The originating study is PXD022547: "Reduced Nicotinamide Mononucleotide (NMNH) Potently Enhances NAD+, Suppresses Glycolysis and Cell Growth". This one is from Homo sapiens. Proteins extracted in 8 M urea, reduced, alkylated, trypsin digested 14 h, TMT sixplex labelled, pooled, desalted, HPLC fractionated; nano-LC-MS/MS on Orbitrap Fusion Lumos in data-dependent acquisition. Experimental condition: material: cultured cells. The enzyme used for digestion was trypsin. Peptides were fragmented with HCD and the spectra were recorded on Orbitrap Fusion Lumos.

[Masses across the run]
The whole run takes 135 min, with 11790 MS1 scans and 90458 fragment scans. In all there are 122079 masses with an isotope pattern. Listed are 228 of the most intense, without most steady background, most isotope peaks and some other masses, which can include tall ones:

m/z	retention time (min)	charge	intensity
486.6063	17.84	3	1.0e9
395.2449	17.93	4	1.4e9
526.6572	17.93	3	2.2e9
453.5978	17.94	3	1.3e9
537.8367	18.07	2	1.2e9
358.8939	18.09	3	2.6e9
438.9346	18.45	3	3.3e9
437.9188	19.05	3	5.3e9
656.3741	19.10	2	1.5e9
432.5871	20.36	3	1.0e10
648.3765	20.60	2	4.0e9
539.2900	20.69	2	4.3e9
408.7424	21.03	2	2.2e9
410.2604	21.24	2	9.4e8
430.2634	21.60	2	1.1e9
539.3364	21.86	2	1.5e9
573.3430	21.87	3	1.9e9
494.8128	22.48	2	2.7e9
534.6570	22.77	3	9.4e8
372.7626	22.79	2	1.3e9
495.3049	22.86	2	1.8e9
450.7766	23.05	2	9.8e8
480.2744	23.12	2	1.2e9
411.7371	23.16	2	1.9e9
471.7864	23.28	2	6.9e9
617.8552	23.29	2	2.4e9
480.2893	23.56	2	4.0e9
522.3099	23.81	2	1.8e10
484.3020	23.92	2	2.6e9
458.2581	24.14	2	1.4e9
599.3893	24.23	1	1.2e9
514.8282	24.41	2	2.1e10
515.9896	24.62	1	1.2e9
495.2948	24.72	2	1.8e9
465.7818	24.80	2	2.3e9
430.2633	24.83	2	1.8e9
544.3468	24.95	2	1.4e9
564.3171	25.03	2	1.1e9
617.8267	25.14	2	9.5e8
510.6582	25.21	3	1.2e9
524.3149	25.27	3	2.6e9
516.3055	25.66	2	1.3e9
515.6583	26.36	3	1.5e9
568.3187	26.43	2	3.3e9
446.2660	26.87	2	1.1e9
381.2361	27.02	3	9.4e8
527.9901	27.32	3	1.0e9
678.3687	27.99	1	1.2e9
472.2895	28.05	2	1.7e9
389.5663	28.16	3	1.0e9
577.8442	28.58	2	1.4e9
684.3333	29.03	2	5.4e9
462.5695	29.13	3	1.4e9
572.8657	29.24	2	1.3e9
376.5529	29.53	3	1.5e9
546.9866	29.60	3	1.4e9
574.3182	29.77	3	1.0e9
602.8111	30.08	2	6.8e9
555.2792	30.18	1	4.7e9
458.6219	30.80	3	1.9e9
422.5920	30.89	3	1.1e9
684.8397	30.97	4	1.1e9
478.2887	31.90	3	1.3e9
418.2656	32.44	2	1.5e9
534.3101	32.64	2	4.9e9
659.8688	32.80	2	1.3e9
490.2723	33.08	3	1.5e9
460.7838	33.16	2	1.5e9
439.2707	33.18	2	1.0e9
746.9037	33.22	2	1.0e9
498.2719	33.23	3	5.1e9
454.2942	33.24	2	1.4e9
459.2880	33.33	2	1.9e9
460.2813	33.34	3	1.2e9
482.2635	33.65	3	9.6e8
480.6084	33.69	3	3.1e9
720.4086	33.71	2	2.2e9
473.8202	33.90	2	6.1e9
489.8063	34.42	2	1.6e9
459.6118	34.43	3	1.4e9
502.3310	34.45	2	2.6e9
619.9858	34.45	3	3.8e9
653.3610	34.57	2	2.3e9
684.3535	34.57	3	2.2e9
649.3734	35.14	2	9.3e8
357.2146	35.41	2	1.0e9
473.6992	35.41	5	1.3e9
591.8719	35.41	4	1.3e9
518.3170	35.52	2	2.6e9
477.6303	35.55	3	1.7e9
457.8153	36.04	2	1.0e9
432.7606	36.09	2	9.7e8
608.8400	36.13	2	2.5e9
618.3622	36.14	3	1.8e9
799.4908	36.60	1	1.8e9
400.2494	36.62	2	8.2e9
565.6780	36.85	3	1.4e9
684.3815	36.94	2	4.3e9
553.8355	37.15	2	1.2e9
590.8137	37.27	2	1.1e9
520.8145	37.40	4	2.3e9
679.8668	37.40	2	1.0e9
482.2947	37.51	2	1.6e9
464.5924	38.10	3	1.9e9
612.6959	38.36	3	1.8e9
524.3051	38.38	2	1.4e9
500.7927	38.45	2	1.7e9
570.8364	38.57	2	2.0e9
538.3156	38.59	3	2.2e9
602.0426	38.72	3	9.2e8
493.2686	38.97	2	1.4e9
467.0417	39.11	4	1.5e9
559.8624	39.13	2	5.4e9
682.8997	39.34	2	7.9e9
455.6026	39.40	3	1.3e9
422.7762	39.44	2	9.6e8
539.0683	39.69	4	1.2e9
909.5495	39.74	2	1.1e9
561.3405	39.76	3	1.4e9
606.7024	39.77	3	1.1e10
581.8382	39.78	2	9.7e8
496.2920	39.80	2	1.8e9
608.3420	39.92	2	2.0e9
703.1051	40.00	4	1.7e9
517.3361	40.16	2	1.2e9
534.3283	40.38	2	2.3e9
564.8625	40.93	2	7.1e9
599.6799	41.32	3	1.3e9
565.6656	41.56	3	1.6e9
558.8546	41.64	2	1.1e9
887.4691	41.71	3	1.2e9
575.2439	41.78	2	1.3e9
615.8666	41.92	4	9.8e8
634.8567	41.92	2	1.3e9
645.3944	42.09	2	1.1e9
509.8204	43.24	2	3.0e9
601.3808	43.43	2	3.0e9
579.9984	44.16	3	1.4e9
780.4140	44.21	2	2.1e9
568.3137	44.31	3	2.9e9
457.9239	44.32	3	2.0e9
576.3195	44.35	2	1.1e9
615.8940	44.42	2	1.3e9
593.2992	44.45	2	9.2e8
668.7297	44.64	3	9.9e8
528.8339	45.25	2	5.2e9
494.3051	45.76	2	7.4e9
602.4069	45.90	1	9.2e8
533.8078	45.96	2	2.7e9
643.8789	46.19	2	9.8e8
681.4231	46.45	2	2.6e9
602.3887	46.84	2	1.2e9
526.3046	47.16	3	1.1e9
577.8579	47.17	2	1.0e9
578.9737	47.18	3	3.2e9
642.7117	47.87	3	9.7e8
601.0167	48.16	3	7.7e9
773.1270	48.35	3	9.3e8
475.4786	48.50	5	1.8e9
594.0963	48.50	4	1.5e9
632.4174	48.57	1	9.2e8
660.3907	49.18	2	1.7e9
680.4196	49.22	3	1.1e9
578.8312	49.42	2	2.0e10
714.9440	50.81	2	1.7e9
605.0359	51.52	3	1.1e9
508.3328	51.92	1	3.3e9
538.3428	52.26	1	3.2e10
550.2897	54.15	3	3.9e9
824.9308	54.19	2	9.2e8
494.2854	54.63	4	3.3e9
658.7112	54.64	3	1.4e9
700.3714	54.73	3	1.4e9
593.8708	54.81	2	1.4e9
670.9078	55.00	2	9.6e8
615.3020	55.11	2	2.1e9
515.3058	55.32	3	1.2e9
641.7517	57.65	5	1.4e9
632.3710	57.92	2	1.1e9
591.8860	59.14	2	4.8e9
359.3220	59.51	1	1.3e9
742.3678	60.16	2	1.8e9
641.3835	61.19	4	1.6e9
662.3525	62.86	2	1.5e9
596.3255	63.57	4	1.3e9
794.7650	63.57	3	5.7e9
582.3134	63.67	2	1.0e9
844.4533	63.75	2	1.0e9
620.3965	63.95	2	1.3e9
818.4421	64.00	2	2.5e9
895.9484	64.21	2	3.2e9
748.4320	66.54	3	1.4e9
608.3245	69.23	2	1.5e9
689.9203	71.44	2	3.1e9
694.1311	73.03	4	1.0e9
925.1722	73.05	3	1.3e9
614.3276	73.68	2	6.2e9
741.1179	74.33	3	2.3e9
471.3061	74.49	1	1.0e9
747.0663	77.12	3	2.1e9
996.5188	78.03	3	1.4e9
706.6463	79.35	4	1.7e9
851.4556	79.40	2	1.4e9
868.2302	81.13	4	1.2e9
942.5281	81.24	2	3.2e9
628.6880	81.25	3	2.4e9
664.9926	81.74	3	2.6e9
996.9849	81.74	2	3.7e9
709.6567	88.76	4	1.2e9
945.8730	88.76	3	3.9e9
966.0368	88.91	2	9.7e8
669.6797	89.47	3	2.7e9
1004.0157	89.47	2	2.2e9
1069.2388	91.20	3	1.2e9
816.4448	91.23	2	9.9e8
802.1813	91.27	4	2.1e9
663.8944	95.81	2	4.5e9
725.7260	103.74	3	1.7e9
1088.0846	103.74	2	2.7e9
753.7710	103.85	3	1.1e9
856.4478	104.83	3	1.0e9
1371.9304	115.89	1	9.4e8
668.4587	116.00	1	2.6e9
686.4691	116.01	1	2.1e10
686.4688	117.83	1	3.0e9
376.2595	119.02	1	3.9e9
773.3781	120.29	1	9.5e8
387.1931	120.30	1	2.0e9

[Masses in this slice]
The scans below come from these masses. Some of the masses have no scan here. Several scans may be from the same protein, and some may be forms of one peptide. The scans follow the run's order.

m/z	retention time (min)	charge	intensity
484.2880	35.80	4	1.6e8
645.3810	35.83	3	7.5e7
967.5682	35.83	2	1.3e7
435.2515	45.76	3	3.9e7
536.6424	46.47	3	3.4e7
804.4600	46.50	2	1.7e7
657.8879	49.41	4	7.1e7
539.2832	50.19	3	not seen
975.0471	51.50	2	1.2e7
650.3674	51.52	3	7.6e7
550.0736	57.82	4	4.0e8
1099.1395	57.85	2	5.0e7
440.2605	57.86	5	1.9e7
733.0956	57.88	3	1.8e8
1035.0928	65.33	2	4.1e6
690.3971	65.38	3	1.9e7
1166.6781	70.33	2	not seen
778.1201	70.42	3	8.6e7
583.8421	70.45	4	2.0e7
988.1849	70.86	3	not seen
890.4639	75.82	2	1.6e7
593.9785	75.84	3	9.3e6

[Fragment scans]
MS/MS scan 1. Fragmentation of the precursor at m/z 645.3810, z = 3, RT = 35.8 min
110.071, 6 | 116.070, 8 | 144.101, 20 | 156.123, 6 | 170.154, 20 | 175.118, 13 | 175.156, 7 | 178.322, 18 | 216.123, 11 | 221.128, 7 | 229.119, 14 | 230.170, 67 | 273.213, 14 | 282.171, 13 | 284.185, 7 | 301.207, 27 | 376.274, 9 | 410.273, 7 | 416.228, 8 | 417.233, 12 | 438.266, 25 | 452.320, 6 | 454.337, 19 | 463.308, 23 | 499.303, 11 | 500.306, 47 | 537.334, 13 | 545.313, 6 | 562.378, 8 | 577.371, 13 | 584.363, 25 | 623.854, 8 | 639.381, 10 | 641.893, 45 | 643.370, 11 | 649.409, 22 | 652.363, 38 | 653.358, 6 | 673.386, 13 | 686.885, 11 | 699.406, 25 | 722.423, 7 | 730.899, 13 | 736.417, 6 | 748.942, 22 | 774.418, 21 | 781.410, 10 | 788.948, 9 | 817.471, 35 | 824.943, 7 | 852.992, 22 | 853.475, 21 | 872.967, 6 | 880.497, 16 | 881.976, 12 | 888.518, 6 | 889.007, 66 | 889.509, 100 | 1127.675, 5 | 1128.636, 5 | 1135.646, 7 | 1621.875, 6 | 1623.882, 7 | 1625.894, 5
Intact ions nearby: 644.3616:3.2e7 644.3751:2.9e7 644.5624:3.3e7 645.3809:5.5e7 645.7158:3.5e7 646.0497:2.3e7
Fragment annotation: {"y1+": 376.274, "y2+": 463.308, "y3+": 562.378, "y4+": 649.409, "y6++": 577.371, "y7++": 641.893, "y8++": 699.406, "y9++": 748.942, "y10++": 817.471, "y10+++": 545.313, "b1+": 301.207, "b2+": 438.266, "b3+": 537.334, "b4+": 652.363, "b5+": 781.410, "b7++": 643.370, "b8++": 686.885, "b9++": 736.417, "a1+": 273.213, "a2+": 410.273, "precursor-H2O+++": 639.381, "imm. H": 110.071, "tag ion": 230.170}
ID: [TMT6plex]-AHVDEFK[TMT6plex]SVSK[TMT6plex] - 0.99
From: UTP--glucose-1-phosphate uridylyltransferase (UGP2, Q16851)

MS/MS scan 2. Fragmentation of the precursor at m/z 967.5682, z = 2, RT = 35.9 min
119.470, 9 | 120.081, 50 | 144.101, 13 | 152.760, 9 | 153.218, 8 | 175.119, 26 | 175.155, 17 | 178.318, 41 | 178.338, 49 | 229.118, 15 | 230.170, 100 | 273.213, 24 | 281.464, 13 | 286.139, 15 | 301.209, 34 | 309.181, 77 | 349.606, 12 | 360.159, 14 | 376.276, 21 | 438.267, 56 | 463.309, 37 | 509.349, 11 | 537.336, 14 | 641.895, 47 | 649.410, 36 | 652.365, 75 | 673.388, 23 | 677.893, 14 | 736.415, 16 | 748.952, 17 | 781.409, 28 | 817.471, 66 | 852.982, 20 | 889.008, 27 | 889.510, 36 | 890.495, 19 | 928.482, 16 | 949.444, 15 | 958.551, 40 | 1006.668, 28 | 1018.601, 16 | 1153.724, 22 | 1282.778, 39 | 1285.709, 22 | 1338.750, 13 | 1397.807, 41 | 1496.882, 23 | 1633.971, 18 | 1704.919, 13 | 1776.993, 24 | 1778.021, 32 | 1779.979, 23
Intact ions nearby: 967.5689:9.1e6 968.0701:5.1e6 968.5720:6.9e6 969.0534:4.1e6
The same neutral mass as scan 1, in a different charge state and at about the same time. Shared peaks include scan 1's b5+, b9++, y1+, y2+, y4+, y7++, y9++ and y10++.
Fragment annotation: {"y1+": 376.276, "y2+": 463.309, "y4+": 649.410, "y5+": 1006.668, "y6+": 1153.724, "y7+": 1282.778, "y7++": 641.895, "y8+": 1397.807, "y9+": 1496.882, "y9++": 748.952, "y10++": 817.471, "b1+": 301.209, "b2+": 438.267, "b3+": 537.336, "b4+": 652.365, "b5+": 781.409, "b6+": 928.482, "b9++": 736.415, "b8-H2O++": 677.893, "a1+": 273.213, "a3+": 509.349, "precursor-H2O++": 958.551, "imm. F": 120.081, "tag ion": 230.170}
ID: [TMT6plex]-AHVDEFK[TMT6plex]SVSK[TMT6plex] - 0.99
From: UTP--glucose-1-phosphate uridylyltransferase (UGP2, Q16851)

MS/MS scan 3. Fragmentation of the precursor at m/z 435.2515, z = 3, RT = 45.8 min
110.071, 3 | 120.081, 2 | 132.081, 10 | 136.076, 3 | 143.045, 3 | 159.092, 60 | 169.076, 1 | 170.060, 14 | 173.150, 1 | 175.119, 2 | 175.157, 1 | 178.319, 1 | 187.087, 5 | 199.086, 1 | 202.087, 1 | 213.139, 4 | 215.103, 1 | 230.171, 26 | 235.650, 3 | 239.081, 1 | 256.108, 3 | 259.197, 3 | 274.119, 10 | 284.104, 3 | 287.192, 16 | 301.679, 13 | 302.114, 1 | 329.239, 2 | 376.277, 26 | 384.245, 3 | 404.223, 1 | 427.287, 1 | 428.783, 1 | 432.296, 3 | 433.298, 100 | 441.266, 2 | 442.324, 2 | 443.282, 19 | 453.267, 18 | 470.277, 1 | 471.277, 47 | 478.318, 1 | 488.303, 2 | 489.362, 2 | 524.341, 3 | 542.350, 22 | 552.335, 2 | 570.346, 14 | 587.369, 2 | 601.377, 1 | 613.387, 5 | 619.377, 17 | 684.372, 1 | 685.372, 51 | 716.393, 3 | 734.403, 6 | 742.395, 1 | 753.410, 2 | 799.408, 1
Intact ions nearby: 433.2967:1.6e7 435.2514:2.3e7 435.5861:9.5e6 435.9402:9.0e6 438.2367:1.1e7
Fragment annotation: {"y1+": 376.277, "y2+": 433.298, "y3+": 619.377, "y4+": 734.403, "b1+": 287.192, "b2+": 384.245, "b3+": 471.277, "b4+": 570.346, "b5+": 685.372, "y3-NH3++": 301.679, "y4-H2O+": 716.393, "b3-H2O+": 453.267, "b4-H2O+": 552.335, "a1+": 259.197, "a3+": 443.282, "a4+": 542.350, "int VD": 215.103, "int DW-CO": 274.119, "int DW": 302.114, "imm. W": 159.092, "tag ion": 230.171}
ID: [TMT6plex]-GPSVDWGK[TMT6plex] - 0.99
From: UTP--glucose-1-phosphate uridylyltransferase (UGP2, Q16851)

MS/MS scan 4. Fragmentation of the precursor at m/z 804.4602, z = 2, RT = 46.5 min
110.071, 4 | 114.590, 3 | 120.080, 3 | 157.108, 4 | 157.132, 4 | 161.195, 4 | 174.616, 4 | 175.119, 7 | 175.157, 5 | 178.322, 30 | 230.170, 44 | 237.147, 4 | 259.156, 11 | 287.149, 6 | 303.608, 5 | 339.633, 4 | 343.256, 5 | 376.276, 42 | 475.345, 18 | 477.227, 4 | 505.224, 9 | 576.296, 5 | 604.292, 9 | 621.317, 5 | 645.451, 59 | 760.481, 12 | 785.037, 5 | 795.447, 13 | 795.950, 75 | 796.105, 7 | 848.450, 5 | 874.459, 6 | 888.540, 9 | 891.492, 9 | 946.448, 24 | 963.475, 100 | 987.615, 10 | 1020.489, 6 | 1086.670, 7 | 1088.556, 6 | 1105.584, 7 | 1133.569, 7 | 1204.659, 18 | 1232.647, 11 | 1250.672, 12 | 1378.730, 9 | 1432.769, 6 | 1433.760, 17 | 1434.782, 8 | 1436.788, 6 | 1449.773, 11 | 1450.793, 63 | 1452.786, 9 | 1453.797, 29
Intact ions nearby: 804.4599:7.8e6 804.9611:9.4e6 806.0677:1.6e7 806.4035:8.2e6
Fragment annotation: {"y1+": 376.276, "y2+": 475.345, "y4+": 645.451, "y5+": 760.481, "y6+": 888.540, "y7+": 987.615, "y8+": 1086.670, "b5+": 621.317, "b7+": 848.450, "b8+": 963.475, "b9+": 1020.489, "b10+": 1133.569, "b11+": 1232.647, "y11-NH3+": 1434.782, "b2-NH3+": 287.149, "b4-NH3+": 505.224, "b5-NH3+": 604.292, "b8-NH3+": 946.448, "a10+": 1105.584, "a11+": 1204.659, "precursor-H2O++": 795.447, "precursor-NH3++": 795.950, "imm. F": 120.080, "tag ion": 230.170}
ID: RFSMVVQDGIVK[TMT6plex] - 0.99
From: Peroxiredoxin-5, mitochondrial (PRDX5, P30044)

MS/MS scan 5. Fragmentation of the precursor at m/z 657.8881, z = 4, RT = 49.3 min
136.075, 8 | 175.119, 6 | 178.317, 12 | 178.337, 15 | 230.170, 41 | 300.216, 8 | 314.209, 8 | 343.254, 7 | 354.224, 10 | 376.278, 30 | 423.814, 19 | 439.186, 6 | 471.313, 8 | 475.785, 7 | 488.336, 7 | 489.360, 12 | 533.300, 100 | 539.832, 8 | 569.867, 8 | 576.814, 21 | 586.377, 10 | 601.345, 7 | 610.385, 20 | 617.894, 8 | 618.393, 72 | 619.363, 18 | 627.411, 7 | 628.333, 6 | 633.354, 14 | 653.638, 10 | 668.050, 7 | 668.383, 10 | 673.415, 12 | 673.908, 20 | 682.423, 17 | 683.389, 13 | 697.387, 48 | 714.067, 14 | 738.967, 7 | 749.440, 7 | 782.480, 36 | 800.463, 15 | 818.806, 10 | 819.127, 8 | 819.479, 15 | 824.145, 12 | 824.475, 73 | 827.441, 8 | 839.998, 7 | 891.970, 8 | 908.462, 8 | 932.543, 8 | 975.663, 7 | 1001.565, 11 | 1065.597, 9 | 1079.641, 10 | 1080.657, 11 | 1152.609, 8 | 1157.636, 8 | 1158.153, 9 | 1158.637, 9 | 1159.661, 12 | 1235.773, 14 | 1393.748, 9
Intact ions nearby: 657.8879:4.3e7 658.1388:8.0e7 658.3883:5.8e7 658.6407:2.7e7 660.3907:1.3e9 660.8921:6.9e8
Fragment annotation: {"y1+": 376.278, "y2+": 489.360, "y3++": 423.814, "y4+": 975.663, "y4++": 488.336, "y5++": 569.867, "y6+": 1235.773, "y6++": 618.393, "y7++": 682.423, "y8++": 738.967, "y9++": 782.480, "y10++": 839.998, "y13++": 1001.565, "y13+++": 668.050, "b1+": 343.254, "b2+": 471.313, "b3+": 627.411, "b3++": 314.209, "b6++": 475.785, "b7+": 1065.597, "b7++": 533.300, "b8+": 1152.609, "b8++": 576.814, "b9++": 633.354, "b10+": 1393.748, "b10++": 697.387, "b12++": 827.441, "b13++": 891.970, "b14+++": 714.067, "y7-H2O++": 673.415, "y7-NH3++": 673.908, "b3-NH3+": 610.385, "b4-NH3++": 354.224, "b6-H2O+": 932.543, "precursor-NH3++++": 653.638, "int PPED": 439.186, "imm. Y": 136.075, "tag ion": 230.170, "y13+++ M+1": 668.383}
ID: [TMT6plex]-IQRPPEDSIQPYEK[TMT6plex]IK[TMT6plex] - 0.99
From: UTP--glucose-1-phosphate uridylyltransferase (UGP2, Q16851)

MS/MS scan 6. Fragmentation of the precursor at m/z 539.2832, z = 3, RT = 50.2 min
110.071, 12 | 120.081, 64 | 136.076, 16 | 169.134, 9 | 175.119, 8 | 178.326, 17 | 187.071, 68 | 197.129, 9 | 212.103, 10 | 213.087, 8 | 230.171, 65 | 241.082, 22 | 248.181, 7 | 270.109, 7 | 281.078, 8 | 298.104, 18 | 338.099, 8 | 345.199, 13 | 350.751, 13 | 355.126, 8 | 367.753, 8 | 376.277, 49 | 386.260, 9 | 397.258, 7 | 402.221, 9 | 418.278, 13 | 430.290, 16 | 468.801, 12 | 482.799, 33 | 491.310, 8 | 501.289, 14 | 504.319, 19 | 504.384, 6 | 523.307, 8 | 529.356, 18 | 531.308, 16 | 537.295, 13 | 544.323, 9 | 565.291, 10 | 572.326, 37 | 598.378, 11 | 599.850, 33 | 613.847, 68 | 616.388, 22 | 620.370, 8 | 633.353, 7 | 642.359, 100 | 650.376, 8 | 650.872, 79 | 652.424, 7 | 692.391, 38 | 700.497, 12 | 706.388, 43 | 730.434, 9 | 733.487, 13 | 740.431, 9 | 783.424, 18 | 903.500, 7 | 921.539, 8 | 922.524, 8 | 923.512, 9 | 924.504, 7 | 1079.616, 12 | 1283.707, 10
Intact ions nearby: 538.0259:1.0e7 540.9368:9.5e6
Fragment annotation: {"b2++": 367.753, "b3++": 418.278, "b4++": 482.799, "b5+": 1079.616, "b6++": 613.847, "b7+": 1283.707, "b7++": 642.359, "b8++": 706.388, "y2-H2O+": 187.071, "b5-H2O++": 531.308, "b7-H2O++": 633.353, "imm. F": 120.081, "tag ion": 230.171}
ID: [TMT6plex]-K[TMT6plex]FTEDFGQEG - 0.99
From: Vacuolar protein sorting-associated protein 4B (VPS4B, O75351)

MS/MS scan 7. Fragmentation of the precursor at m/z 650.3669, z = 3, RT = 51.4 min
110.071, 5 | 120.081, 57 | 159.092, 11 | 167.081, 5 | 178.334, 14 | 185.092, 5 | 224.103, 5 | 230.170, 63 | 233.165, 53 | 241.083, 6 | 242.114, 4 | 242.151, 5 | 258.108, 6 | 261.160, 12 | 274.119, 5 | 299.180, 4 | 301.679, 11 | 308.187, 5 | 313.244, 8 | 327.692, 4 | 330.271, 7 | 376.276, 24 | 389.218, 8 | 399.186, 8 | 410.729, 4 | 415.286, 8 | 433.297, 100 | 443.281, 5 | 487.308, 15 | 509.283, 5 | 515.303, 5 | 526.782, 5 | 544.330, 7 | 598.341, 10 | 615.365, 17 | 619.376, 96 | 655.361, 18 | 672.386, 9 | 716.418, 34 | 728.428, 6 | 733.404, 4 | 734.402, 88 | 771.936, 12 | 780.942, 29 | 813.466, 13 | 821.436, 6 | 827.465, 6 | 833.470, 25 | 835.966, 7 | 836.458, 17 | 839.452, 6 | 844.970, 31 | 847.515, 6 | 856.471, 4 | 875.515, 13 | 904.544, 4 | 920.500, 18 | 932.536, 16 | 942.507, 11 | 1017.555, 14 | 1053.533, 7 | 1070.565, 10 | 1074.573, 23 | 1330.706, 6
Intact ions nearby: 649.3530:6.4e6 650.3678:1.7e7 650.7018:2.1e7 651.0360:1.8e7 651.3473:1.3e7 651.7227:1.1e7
Compared with scan 3, this peptide measures about 645.35 Da heavier. The peaks in common include scan 3's y1+, y2+, y3+ and y4+. Shifted by that mass: that scan's b1+ to 932.536 (b6+ here), b5+ to 1330.706 (b10+ here).
Fragment annotation: {"y1+": 376.276, "y2+": 433.297, "y3+": 619.376, "y4+": 734.402, "y5+": 833.470, "y6+": 920.500, "y7+": 1017.555, "y7++": 509.283, "y8+": 1074.573, "y9++": 716.418, "y10++": 780.942, "y11++": 844.970, "b2+": 261.160, "b3+": 389.218, "b5+": 875.515, "b6+": 932.536, "b7++": 515.303, "b10+": 1330.706, "y2-H2O+": 415.286, "y3-NH3++": 301.679, "y10-H2O++": 771.936, "y11-H2O++": 835.966, "y11-NH3++": 836.458, "a2+": 233.165, "a6+": 904.544, "int PS-H2O": 167.081, "int PS": 185.092, "int GPS-H2O": 224.103, "int GPS": 242.114, "int LQ": 242.151, "int QE": 258.108, "int PSVD": 399.186, "int EK[TMT6plex]": 487.308, "int EK[TMT6plex]G": 544.330, "int QEK[TMT6plex]": 615.365, "int QEK[TMT6plex]G": 672.386, "imm. F": 120.081, "imm. W": 159.092, "tag ion": 230.170}
ID: FLQEK[TMT6plex]GPSVDWGK[TMT6plex] - 0.99
From: UTP--glucose-1-phosphate uridylyltransferase (UGP2, Q16851)

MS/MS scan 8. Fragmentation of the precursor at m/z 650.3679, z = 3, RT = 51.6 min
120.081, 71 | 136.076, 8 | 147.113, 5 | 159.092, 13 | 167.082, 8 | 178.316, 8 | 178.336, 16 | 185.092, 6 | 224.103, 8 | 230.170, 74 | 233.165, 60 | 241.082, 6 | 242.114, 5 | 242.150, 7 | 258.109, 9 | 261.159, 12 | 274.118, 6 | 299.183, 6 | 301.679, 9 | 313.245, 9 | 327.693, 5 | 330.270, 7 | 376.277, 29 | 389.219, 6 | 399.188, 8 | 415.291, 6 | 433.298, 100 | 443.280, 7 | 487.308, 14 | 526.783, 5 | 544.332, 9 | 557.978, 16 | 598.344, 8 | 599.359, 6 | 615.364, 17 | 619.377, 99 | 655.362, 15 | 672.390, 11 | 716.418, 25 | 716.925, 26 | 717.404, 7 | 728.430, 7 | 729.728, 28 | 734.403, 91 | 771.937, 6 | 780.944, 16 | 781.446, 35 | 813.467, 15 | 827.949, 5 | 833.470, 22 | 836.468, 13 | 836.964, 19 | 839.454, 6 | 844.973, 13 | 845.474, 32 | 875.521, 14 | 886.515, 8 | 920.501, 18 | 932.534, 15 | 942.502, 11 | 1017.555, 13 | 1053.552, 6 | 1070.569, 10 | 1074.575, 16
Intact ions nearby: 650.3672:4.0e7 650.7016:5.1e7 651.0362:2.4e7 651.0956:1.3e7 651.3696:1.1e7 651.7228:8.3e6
The same precursor as scan 7 and at about the same time. The peaks in common include that scan's y4+, y5+, y6+, y7+, y8+, y9++, y10++ and y11++.
Fragment annotation: {"y1+": 376.277, "y2+": 433.298, "y3+": 619.377, "y4+": 734.403, "y5+": 833.470, "y6+": 920.501, "y7+": 1017.555, "y8+": 1074.575, "y9++": 716.418, "y10++": 780.944, "y11++": 844.973, "b2+": 261.159, "b3+": 389.219, "b5+": 875.521, "b6+": 932.534, "y3-NH3++": 301.679, "y10-H2O++": 771.937, "y11-NH3++": 836.468, "a2+": 233.165, "int PS-H2O": 167.082, "int PS": 185.092, "int GPS-H2O": 224.103, "int GPS": 242.114, "int LQ": 242.150, "int QE": 258.109, "int PSVD": 399.188, "int EK[TMT6plex]": 487.308, "int EK[TMT6plex]G": 544.332, "int QEK[TMT6plex]": 615.364, "int QEK[TMT6plex]G": 672.390, "imm. F": 120.081, "imm. W": 159.092, "tag ion": 230.170, "y9++ M+1": 716.925, "y11-NH3++ M+1": 836.964}
ID: FLQEK[TMT6plex]GPSVDWGK[TMT6plex] - 0.99
From: UTP--glucose-1-phosphate uridylyltransferase (UGP2, Q16851)

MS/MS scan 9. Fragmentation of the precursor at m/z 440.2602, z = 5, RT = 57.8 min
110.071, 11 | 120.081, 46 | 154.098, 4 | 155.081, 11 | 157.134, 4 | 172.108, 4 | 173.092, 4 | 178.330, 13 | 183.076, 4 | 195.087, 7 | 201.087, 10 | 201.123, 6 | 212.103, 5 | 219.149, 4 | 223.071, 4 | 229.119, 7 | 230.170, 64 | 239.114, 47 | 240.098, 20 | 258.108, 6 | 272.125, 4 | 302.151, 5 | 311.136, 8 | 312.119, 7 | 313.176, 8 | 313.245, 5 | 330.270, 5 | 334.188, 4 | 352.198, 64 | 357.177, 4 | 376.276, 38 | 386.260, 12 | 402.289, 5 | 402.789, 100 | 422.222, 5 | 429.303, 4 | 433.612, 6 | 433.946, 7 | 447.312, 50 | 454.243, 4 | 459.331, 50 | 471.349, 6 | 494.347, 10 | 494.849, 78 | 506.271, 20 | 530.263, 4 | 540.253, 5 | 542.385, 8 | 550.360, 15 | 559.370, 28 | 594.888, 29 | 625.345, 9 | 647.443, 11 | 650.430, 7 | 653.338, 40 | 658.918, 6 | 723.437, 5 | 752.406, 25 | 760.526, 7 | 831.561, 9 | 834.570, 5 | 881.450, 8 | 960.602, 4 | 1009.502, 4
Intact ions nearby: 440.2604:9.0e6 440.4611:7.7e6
Fragment annotation: {"y1+": 376.276, "y2+": 447.312, "y3++": 402.789, "y4++": 459.331, "y5++": 494.849, "y6++": 559.370, "y7++": 594.888, "y8++": 658.918, "y9++": 723.437, "b2+": 239.114, "b3+": 352.198, "b5+": 506.271, "b6+": 653.338, "b7+": 752.406, "b8+": 881.450, "b9+": 1009.502, "y2-H2O+": 429.303, "y6-H2O++": 550.360, "b3-H2O+": 334.188, "a6+": 625.345, "int PG": 155.081, "int AE-CO": 173.092, "int AE-H2O": 183.076, "int AE": 201.087, "int VE-CO": 201.123, "int VE": 229.119, "int EQ-H2O": 240.098, "int EQ": 258.108, "int AEA": 272.125, "int PGF": 302.151, "int VEQ": 357.177, "int LK[TMT6plex]": 471.349, "int PGFVE": 530.263, "int ALK[TMT6plex]": 542.385, "imm. H": 110.071, "imm. F": 120.081, "tag ion": 230.170}
ID: THLPGFVEQAEALK[TMT6plex]AK[TMT6plex] - 0.99
From: Peroxiredoxin-5, mitochondrial (PRDX5, P30044)

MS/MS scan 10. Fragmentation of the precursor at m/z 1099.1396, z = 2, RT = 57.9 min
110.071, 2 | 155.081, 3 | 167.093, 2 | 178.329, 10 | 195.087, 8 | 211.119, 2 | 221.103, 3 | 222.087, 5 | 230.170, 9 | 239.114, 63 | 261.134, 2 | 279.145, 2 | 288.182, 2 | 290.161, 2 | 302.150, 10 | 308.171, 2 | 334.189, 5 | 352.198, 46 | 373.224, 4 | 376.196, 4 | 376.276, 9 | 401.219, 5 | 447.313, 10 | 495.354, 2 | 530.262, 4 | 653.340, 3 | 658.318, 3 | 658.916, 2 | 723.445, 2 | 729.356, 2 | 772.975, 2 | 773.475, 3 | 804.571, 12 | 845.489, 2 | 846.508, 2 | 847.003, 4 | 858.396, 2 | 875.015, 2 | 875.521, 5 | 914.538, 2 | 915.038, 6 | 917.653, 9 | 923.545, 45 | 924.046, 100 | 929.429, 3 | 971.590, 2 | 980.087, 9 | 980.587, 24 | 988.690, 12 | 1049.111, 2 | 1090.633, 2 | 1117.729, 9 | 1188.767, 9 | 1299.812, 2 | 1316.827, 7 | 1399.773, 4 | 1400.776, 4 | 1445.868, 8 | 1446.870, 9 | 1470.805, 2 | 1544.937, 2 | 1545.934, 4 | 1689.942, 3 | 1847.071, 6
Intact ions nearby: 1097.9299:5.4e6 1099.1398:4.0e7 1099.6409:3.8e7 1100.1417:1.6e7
The same neutral mass as scan 9, in a different charge state and at about the same time. The peaks in common include that scan's b2+, b3+, b6+, y1+, y2+, y8++ and y9++.
Fragment annotation: {"y1+": 376.276, "y2+": 447.313, "y3+": 804.571, "y4+": 917.653, "y5+": 988.690, "y6+": 1117.729, "y7+": 1188.767, "y8+": 1316.827, "y8++": 658.916, "y9+": 1445.868, "y9++": 723.445, "y10+": 1544.937, "y10++": 772.975, "y11++": 846.508, "y12++": 875.015, "y13++": 923.545, "y14++": 980.087, "b2+": 239.114, "b3+": 352.198, "b6+": 653.340, "y8-NH3+": 1299.812, "y13-H2O++": 914.538, "y13-NH3++": 915.038, "b2-H2O+": 221.103, "b3-H2O+": 334.189, "a2+": 211.119, "precursor-NH3++": 1090.633, "int PG": 155.081, "int PGF": 302.150, "int PGFV": 401.219, "int PGFVE": 530.262, "int PGFVEQ": 658.318, "imm. H": 110.071, "tag ion": 230.170, "y10++ M+1": 773.475, "y11++ M+1": 847.003, "y9+ M+1": 1446.870, "y10+ M+1": 1545.934}
ID: THLPGFVEQAEALK[TMT6plex]AK[TMT6plex] - 0.99
From: Peroxiredoxin-5, mitochondrial (PRDX5, P30044)

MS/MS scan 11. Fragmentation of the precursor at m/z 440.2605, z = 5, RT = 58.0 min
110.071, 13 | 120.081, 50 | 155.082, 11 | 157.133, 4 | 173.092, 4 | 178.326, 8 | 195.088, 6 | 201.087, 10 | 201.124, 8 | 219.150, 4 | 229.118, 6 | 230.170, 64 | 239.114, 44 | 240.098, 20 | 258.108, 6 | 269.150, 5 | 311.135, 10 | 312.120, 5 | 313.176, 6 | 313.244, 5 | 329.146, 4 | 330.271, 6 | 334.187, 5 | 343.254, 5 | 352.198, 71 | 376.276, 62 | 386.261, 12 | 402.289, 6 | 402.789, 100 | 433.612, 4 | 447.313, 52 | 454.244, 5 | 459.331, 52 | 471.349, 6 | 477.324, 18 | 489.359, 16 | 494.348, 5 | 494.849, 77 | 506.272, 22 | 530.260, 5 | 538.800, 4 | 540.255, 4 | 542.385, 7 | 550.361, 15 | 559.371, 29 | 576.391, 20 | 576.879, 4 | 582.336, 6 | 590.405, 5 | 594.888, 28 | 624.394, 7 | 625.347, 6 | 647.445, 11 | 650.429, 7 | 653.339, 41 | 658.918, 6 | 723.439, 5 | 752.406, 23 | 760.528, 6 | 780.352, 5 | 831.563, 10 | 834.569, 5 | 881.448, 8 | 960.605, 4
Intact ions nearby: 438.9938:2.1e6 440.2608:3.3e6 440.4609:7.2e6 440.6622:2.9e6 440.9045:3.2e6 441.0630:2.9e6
The same neutral mass as scan 10, in a different charge state and at about the same time. Recurring here: scan 10's b2+, b3+, b6+, y1+, y2+, y8++ and y9++.
Fragment annotation: {"y1+": 376.276, "y2+": 447.313, "y3++": 402.789, "y4++": 459.331, "y5++": 494.849, "y6++": 559.371, "y7++": 594.888, "y8++": 658.918, "y9++": 723.439, "b2+": 239.114, "b3+": 352.198, "b5+": 506.272, "b6+": 653.339, "b7+": 752.406, "b8+": 881.448, "y6-H2O++": 550.361, "b3-H2O+": 334.187, "a6+": 625.347, "int PG": 155.082, "int AE-CO": 173.092, "int AE": 201.087, "int VE-CO": 201.124, "int VE": 229.118, "int EQ-H2O": 240.098, "int EQ": 258.108, "int EQA-H2O": 311.135, "int EQA": 329.146, "int LK[TMT6plex]": 471.349, "int PGFVE": 530.260, "int ALK[TMT6plex]": 542.385, "imm. H": 110.071, "imm. F": 120.081, "tag ion": 230.170}
ID: THLPGFVEQAEALK[TMT6plex]AK[TMT6plex] - 0.99
From: Peroxiredoxin-5, mitochondrial (PRDX5, P30044)

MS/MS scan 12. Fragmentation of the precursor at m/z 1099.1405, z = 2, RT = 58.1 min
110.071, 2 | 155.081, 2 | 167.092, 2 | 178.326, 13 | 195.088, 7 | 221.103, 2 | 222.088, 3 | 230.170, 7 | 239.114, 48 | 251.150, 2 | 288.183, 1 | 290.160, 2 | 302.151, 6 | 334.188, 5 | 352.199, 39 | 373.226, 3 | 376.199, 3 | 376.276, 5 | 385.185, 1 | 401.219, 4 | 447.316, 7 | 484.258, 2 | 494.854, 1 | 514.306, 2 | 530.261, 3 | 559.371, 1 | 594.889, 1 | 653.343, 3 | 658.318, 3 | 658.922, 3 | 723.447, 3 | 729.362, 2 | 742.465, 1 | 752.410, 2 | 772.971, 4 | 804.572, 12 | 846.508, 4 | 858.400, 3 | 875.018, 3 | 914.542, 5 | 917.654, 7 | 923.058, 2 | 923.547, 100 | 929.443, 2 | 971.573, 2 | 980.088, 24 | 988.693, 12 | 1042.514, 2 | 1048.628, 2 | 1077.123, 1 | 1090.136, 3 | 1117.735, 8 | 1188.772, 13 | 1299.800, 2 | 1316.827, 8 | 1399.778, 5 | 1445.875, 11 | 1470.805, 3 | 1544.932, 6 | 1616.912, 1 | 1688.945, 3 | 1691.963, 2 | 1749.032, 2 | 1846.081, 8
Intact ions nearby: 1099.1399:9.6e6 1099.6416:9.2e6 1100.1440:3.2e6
The same neutral mass as scan 11, at another charge and at about the same time. Recurring here: scan 11's b2+, b3+, b6+, b7+, y1+, y2+, y8++ and y9++.
Fragment annotation: {"y1+": 376.276, "y2+": 447.316, "y3+": 804.572, "y4+": 917.654, "y5+": 988.693, "y6+": 1117.735, "y7+": 1188.772, "y8+": 1316.827, "y8++": 658.922, "y9+": 1445.875, "y9++": 723.447, "y10+": 1544.932, "y10++": 772.971, "y11++": 846.508, "y12+": 1749.032, "y12++": 875.018, "y13+": 1846.081, "y13++": 923.547, "y14++": 980.088, "y15++": 1048.628, "b2+": 239.114, "b3+": 352.199, "b6+": 653.343, "b7+": 752.410, "y8-NH3+": 1299.800, "y13-H2O++": 914.542, "y14-NH3++": 971.573, "b2-H2O+": 221.103, "b3-H2O+": 334.188, "precursor-H2O++": 1090.136, "int PG": 155.081, "int HL": 251.150, "int PGF": 302.151, "int PGFV": 401.219, "int PGFVE": 530.261, "int PGFVEQ": 658.318, "imm. H": 110.071, "tag ion": 230.170}
ID: THLPGFVEQAEALK[TMT6plex]AK[TMT6plex] - 0.99
From: Peroxiredoxin-5, mitochondrial (PRDX5, P30044)

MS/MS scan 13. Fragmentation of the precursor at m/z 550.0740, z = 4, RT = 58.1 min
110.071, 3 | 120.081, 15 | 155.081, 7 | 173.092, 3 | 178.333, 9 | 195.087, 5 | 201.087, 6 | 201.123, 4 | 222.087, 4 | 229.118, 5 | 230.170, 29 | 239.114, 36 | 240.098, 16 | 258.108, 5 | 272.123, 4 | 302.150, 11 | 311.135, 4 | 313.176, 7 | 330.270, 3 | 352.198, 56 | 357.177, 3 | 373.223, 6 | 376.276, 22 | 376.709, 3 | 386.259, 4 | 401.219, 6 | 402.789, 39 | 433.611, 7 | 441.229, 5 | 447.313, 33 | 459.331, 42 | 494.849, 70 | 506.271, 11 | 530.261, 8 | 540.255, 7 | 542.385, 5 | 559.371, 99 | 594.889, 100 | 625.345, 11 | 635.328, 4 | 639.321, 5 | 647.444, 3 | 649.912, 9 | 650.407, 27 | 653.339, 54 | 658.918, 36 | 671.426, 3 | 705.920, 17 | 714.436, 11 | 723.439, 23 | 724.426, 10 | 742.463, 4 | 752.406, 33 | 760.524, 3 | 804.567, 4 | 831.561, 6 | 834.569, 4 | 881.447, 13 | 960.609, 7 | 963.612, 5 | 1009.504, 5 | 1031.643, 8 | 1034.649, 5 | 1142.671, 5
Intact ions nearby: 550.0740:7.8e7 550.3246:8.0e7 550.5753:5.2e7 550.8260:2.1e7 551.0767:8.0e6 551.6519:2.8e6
The same neutral mass as scan 12, in a different charge state and at about the same time. Recurring here: scan 12's b3+, b6+, b7+, y1+, y2+, y3+, y8++ and y9++.
Fragment annotation: {"y1+": 376.276, "y2+": 447.313, "y3+": 804.567, "y3++": 402.789, "y4++": 459.331, "y5++": 494.849, "y6++": 559.371, "y7++": 594.889, "y8++": 658.918, "y9++": 723.439, "b2+": 239.114, "b3+": 352.198, "b5+": 506.271, "b6+": 653.339, "b7+": 752.406, "b7++": 376.709, "b8+": 881.447, "b8++": 441.229, "b9+": 1009.504, "y8-H2O++": 649.912, "y8-NH3++": 650.407, "y9-H2O++": 714.436, "b6-H2O+": 635.328, "a6+": 625.345, "int PG": 155.081, "int AE-CO": 173.092, "int AE": 201.087, "int VE-CO": 201.123, "int VE": 229.118, "int EQ-H2O": 240.098, "int EQ": 258.108, "int AEA": 272.123, "int PGF": 302.150, "int VEQ": 357.177, "int PGFV": 401.219, "int PGFVE": 530.261, "int ALK[TMT6plex]": 542.385, "int EALK[TMT6plex]": 671.426, "imm. H": 110.071, "imm. F": 120.081, "tag ion": 230.170}
ID: THLPGFVEQAEALK[TMT6plex]AK[TMT6plex] - 0.99
From: Peroxiredoxin-5, mitochondrial (PRDX5, P30044)

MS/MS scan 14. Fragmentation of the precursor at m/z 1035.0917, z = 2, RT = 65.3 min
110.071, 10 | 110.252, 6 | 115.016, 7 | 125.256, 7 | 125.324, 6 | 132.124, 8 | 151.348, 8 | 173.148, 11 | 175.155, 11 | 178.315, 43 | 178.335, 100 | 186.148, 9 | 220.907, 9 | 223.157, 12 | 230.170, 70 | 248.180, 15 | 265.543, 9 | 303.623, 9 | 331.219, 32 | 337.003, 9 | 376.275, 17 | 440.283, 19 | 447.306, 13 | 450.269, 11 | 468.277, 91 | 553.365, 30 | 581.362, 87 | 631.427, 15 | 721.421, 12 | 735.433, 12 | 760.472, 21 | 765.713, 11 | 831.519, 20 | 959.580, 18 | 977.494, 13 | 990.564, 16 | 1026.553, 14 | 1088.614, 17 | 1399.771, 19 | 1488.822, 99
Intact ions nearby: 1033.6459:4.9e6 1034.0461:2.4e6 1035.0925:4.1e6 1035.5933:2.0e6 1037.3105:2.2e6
Fragment annotation: {"y2+": 447.306, "y4+": 631.427, "y5+": 760.472, "y6+": 831.519, "y7+": 959.580, "y8+": 1088.614, "y12+": 1488.822, "b1+": 331.219, "b2+": 468.277, "b3+": 581.362, "b5+": 735.433, "b14++": 990.564, "b2-H2O+": 450.269, "a2+": 440.283, "a3+": 553.365, "imm. H": 110.071, "tag ion": 230.170}
ID: [TMT6plex]-THLPGFVEQAEALK[TMT6plex]A - 0.99
From: Peroxiredoxin-5, mitochondrial (PRDX5, P30044)

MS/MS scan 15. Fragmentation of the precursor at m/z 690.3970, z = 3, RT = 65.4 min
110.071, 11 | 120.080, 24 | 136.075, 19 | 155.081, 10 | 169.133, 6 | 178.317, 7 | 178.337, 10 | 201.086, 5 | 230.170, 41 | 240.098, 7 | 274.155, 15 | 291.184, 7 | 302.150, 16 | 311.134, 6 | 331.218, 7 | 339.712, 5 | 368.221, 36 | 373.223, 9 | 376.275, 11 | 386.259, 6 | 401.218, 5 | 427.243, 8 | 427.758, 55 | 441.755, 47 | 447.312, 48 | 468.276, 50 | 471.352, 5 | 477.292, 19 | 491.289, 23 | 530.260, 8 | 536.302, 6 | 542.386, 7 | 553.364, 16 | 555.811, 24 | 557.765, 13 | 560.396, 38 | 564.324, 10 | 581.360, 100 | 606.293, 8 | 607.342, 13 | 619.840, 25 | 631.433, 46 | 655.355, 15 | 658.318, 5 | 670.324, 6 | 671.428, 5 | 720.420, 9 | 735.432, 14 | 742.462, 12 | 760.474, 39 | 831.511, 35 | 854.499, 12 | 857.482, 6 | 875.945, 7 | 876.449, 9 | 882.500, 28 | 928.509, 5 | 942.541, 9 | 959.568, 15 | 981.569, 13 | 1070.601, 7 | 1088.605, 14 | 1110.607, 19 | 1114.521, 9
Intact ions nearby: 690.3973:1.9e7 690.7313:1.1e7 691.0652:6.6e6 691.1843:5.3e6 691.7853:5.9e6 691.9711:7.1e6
The same neutral mass as scan 14, at another charge and at about the same time. Recurring here: scan 14's b3+, b5+, y2+, y4+, y5+, y6+, y7+ and y8+.
Fragment annotation: {"y2+": 447.312, "y3+": 560.396, "y4+": 631.433, "y5+": 760.474, "y6+": 831.511, "y7+": 959.568, "y8+": 1088.605, "b1+": 331.218, "b2+": 468.276, "b3+": 581.360, "b3++": 291.184, "b4++": 339.712, "b5+": 735.432, "b5++": 368.221, "b6+": 882.500, "b6++": 441.755, "b7+": 981.569, "b7++": 491.289, "b8+": 1110.607, "b8++": 555.811, "b9++": 619.840, "b10++": 655.355, "y3-H2O+": 542.386, "y5-H2O+": 742.462, "y7-NH3+": 942.541, "y8-H2O+": 1070.601, "y8-NH3++": 536.302, "a3+": 553.364, "int PG": 155.081, "int AE": 201.086, "int PGF": 302.150, "int PGFV": 401.218, "int LK[TMT6plex]": 471.352, "int PGFVE": 530.260, "int PGFVEQ": 658.318, "int EALK[TMT6plex]": 671.428, "imm. H": 110.071, "imm. F": 120.080, "tag ion": 230.170}
ID: [TMT6plex]-THLPGFVEQAEALK[TMT6plex]A - 0.99
From: Peroxiredoxin-5, mitochondrial (PRDX5, P30044)

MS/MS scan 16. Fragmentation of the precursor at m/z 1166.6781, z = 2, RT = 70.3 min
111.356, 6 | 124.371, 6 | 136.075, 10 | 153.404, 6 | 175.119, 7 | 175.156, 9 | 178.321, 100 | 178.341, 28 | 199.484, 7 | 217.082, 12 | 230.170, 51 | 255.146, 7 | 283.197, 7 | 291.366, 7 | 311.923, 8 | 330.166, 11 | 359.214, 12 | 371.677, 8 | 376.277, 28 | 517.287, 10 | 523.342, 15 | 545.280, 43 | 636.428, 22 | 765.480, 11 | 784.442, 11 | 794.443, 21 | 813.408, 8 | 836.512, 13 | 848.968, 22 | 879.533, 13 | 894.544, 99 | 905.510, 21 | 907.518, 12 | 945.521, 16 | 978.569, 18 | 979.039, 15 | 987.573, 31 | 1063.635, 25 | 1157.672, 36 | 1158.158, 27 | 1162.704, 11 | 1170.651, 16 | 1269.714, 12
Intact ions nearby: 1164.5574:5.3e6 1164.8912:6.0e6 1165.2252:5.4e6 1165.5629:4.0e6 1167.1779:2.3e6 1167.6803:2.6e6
Fragment annotation: {"y1+": 376.277, "y2+": 523.342, "y3+": 636.428, "y4+": 765.480, "y5+": 836.512, "y7+": 1063.635, "y8+": 1162.704, "y12++": 894.544, "y14++": 987.573, "b1+": 359.214, "b3+": 545.280, "b6+": 813.408, "b7+": 1170.651, "b8+": 1269.714, "b11++": 784.442, "b12++": 848.968, "b13++": 905.510, "b14++": 979.039, "y14-H2O++": 978.569, "a3+": 517.287, "precursor-H2O++": 1157.672, "precursor-NH3++": 1158.158, "tag ion": 230.170}
ID: [TMT6plex]-EGEPGNK[TMT6plex]VNLAELFK[TMT6plex] - 0.99
From: Peroxiredoxin-5, mitochondrial (PRDX5, P30044)

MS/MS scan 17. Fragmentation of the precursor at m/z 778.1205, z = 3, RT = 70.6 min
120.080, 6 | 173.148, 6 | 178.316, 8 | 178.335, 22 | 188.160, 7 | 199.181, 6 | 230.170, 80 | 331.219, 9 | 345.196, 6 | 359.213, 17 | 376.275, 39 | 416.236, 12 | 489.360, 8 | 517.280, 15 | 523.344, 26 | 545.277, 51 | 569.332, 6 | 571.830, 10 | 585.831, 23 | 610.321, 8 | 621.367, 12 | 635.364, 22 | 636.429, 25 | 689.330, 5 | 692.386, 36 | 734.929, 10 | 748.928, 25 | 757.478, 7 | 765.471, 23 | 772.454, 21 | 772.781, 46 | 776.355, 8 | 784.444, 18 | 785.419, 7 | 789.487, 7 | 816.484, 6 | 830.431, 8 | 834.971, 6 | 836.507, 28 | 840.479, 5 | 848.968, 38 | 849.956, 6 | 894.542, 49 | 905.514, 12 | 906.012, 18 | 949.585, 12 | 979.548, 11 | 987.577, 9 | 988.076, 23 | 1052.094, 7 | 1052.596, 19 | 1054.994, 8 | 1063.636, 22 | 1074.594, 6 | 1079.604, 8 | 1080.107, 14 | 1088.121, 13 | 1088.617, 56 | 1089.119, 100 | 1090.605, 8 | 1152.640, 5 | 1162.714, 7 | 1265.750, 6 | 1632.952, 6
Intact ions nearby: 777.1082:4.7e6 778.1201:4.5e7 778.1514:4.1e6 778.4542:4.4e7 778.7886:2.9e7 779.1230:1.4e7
The same neutral mass as scan 16, at another charge and at about the same time. Shared peaks include scan 16's y2+, y3+, y4+, y5+, y7+, y8+, y12++ and y14++.
Fragment annotation: {"y1+": 376.275, "y2+": 523.344, "y3+": 636.429, "y4+": 765.471, "y5+": 836.507, "y6+": 949.585, "y7+": 1063.636, "y8+": 1162.714, "y12++": 894.542, "y14++": 987.577, "b1+": 359.213, "b2+": 416.236, "b3+": 545.277, "b7++": 585.831, "b8++": 635.364, "b9++": 692.386, "b10++": 748.928, "b11++": 784.444, "b12++": 848.968, "b13++": 905.514, "b7-H2O+": 1152.640, "a1+": 331.219, "a3+": 517.280, "precursor-NH3+++": 772.454, "imm. F": 120.080, "tag ion": 230.170, "b13++ M+1": 906.012}
ID: [TMT6plex]-EGEPGNK[TMT6plex]VNLAELFK[TMT6plex] - 0.99
From: Peroxiredoxin-5, mitochondrial (PRDX5, P30044)

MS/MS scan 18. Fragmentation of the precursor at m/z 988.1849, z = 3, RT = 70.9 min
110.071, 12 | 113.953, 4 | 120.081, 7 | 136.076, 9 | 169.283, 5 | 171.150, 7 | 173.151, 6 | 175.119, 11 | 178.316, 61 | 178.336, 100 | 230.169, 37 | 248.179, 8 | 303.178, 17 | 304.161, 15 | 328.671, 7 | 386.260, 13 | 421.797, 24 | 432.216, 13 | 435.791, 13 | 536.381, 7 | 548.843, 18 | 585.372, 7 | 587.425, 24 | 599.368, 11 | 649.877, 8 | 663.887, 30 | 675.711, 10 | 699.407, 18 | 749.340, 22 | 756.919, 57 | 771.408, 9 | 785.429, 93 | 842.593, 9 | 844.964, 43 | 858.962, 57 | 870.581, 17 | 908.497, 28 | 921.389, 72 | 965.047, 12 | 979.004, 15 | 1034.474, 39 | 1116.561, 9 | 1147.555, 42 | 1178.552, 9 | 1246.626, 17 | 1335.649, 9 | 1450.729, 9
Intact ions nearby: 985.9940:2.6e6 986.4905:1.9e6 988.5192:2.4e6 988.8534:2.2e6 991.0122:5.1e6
Fragment annotation: {"y1+": 175.119, "y2+": 303.178, "y3+": 432.216, "y6+": 749.340, "y8+": 921.389, "y9+": 1034.474, "y10+": 1147.555, "y11+": 1246.626, "y13+": 1450.729, "b1+": 587.425, "b3++": 386.260, "b4+": 870.581, "b4++": 435.791, "b6++": 548.843, "b7++": 599.368, "b8++": 663.887, "b9++": 699.407, "b10++": 756.919, "b11++": 785.429, "b12++": 858.962, "b13++": 908.497, "b14++": 965.047, "imm. F": 120.081, "tag ion": 230.169}
ID: [TMT6plex]-K[TMT6plex]PSVPETEADGFVLLGDTTDEQR - 0.99
From: UBAP1-MVB12-associated (UMA)-domain containing protein 1 (UMAD1, C9J7I0)

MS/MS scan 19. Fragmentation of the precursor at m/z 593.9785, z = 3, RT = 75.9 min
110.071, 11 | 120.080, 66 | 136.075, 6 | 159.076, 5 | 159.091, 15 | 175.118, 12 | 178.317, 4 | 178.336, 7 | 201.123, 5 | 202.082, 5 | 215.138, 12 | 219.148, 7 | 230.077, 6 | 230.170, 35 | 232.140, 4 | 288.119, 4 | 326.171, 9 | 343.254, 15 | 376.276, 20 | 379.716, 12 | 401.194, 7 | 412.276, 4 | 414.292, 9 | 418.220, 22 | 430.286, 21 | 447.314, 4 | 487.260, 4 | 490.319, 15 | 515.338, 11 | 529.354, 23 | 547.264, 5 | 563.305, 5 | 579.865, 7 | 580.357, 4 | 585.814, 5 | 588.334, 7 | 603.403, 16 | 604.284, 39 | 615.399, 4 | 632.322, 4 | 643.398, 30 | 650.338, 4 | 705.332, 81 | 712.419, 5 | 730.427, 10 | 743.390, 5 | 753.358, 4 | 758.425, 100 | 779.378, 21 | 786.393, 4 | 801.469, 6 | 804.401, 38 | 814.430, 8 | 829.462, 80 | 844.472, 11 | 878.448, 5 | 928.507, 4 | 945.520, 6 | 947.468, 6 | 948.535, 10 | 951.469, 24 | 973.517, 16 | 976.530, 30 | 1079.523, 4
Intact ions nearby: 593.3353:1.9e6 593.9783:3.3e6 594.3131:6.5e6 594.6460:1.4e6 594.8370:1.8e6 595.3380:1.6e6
Fragment annotation: {"y1+": 175.118, "y2+": 232.140, "y3+": 418.220, "y4+": 547.264, "y5+": 604.284, "y6+": 705.332, "y7+": 804.401, "y8+": 951.469, "b1+": 343.254, "b2+": 430.286, "b3+": 529.354, "b4+": 643.398, "b5+": 758.425, "b6+": 829.462, "b7+": 976.530, "y3-NH3+": 401.194, "y7-H2O+": 786.393, "b2-H2O+": 412.276, "a4+": 615.399, "a5+": 730.427, "a6+": 801.469, "a7+": 948.535, "int TG": 159.076, "int VT": 201.123, "int ND-CO": 202.082, "int ND": 230.077, "int TGE": 288.119, "imm. F": 120.080, "imm. W": 159.091, "tag ion": 230.170}
ID: [TMT6plex]-LSVNDAFVTGEWGR - 0.99
From: Peroxiredoxin-5, mitochondrial (PRDX5, P30044)

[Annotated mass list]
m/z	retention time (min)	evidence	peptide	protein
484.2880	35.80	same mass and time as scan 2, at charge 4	[TMT6plex]-AHVDEFK[TMT6plex]SVSK[TMT6plex]	UGP2
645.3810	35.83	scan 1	[TMT6plex]-AHVDEFK[TMT6plex]SVSK[TMT6plex]	UGP2
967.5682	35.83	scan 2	[TMT6plex]-AHVDEFK[TMT6plex]SVSK[TMT6plex]	UGP2
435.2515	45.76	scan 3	[TMT6plex]-GPSVDWGK[TMT6plex]	UGP2
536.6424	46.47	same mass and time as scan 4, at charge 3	RFSMVVQDGIVK[TMT6plex]	PRDX5
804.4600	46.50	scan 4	RFSMVVQDGIVK[TMT6plex]	PRDX5
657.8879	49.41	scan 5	[TMT6plex]-IQRPPEDSIQPYEK[TMT6plex]IK[TMT6plex]	UGP2
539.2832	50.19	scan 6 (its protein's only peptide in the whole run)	[TMT6plex]-K[TMT6plex]FTEDFGQEG	VPS4B (rests on one peptide)
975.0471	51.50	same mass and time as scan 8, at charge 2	FLQEK[TMT6plex]GPSVDWGK[TMT6plex]	UGP2
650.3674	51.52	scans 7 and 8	FLQEK[TMT6plex]GPSVDWGK[TMT6plex]	UGP2
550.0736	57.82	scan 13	THLPGFVEQAEALK[TMT6plex]AK[TMT6plex]	PRDX5
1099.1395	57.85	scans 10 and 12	THLPGFVEQAEALK[TMT6plex]AK[TMT6plex]	PRDX5
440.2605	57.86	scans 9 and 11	THLPGFVEQAEALK[TMT6plex]AK[TMT6plex]	PRDX5
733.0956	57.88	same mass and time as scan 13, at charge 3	THLPGFVEQAEALK[TMT6plex]AK[TMT6plex]	PRDX5
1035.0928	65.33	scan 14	[TMT6plex]-THLPGFVEQAEALK[TMT6plex]A	PRDX5
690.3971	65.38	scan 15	[TMT6plex]-THLPGFVEQAEALK[TMT6plex]A	PRDX5
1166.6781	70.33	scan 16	[TMT6plex]-EGEPGNK[TMT6plex]VNLAELFK[TMT6plex]	PRDX5
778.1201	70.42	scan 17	[TMT6plex]-EGEPGNK[TMT6plex]VNLAELFK[TMT6plex]	PRDX5
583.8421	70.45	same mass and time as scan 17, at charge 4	[TMT6plex]-EGEPGNK[TMT6plex]VNLAELFK[TMT6plex]	PRDX5
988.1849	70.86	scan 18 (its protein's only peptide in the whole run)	[TMT6plex]-K[TMT6plex]PSVPETEADGFVLLGDTTDEQR	UMAD1 (rests on one peptide)
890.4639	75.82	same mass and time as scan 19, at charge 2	[TMT6plex]-LSVNDAFVTGEWGR	PRDX5
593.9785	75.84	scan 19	[TMT6plex]-LSVNDAFVTGEWGR	PRDX5

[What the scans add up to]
- Scans 1, 2, 3, 5, 7 and 8: 4 peptides of UTP--glucose-1-phosphate uridylyltransferase (UGP2, Q16851). These scans cover residues 65-93 and 313-323 of its 508 residues.
- Scans 4, 9, 10, 11, 12, 13, 14, 15, 16, 17 and 19: 5 peptides of Peroxiredoxin-5, mitochondrial (PRDX5, P30044). These scans cover residues 69-83, 103-118, 126-139 and 180-191 of its 214 residues.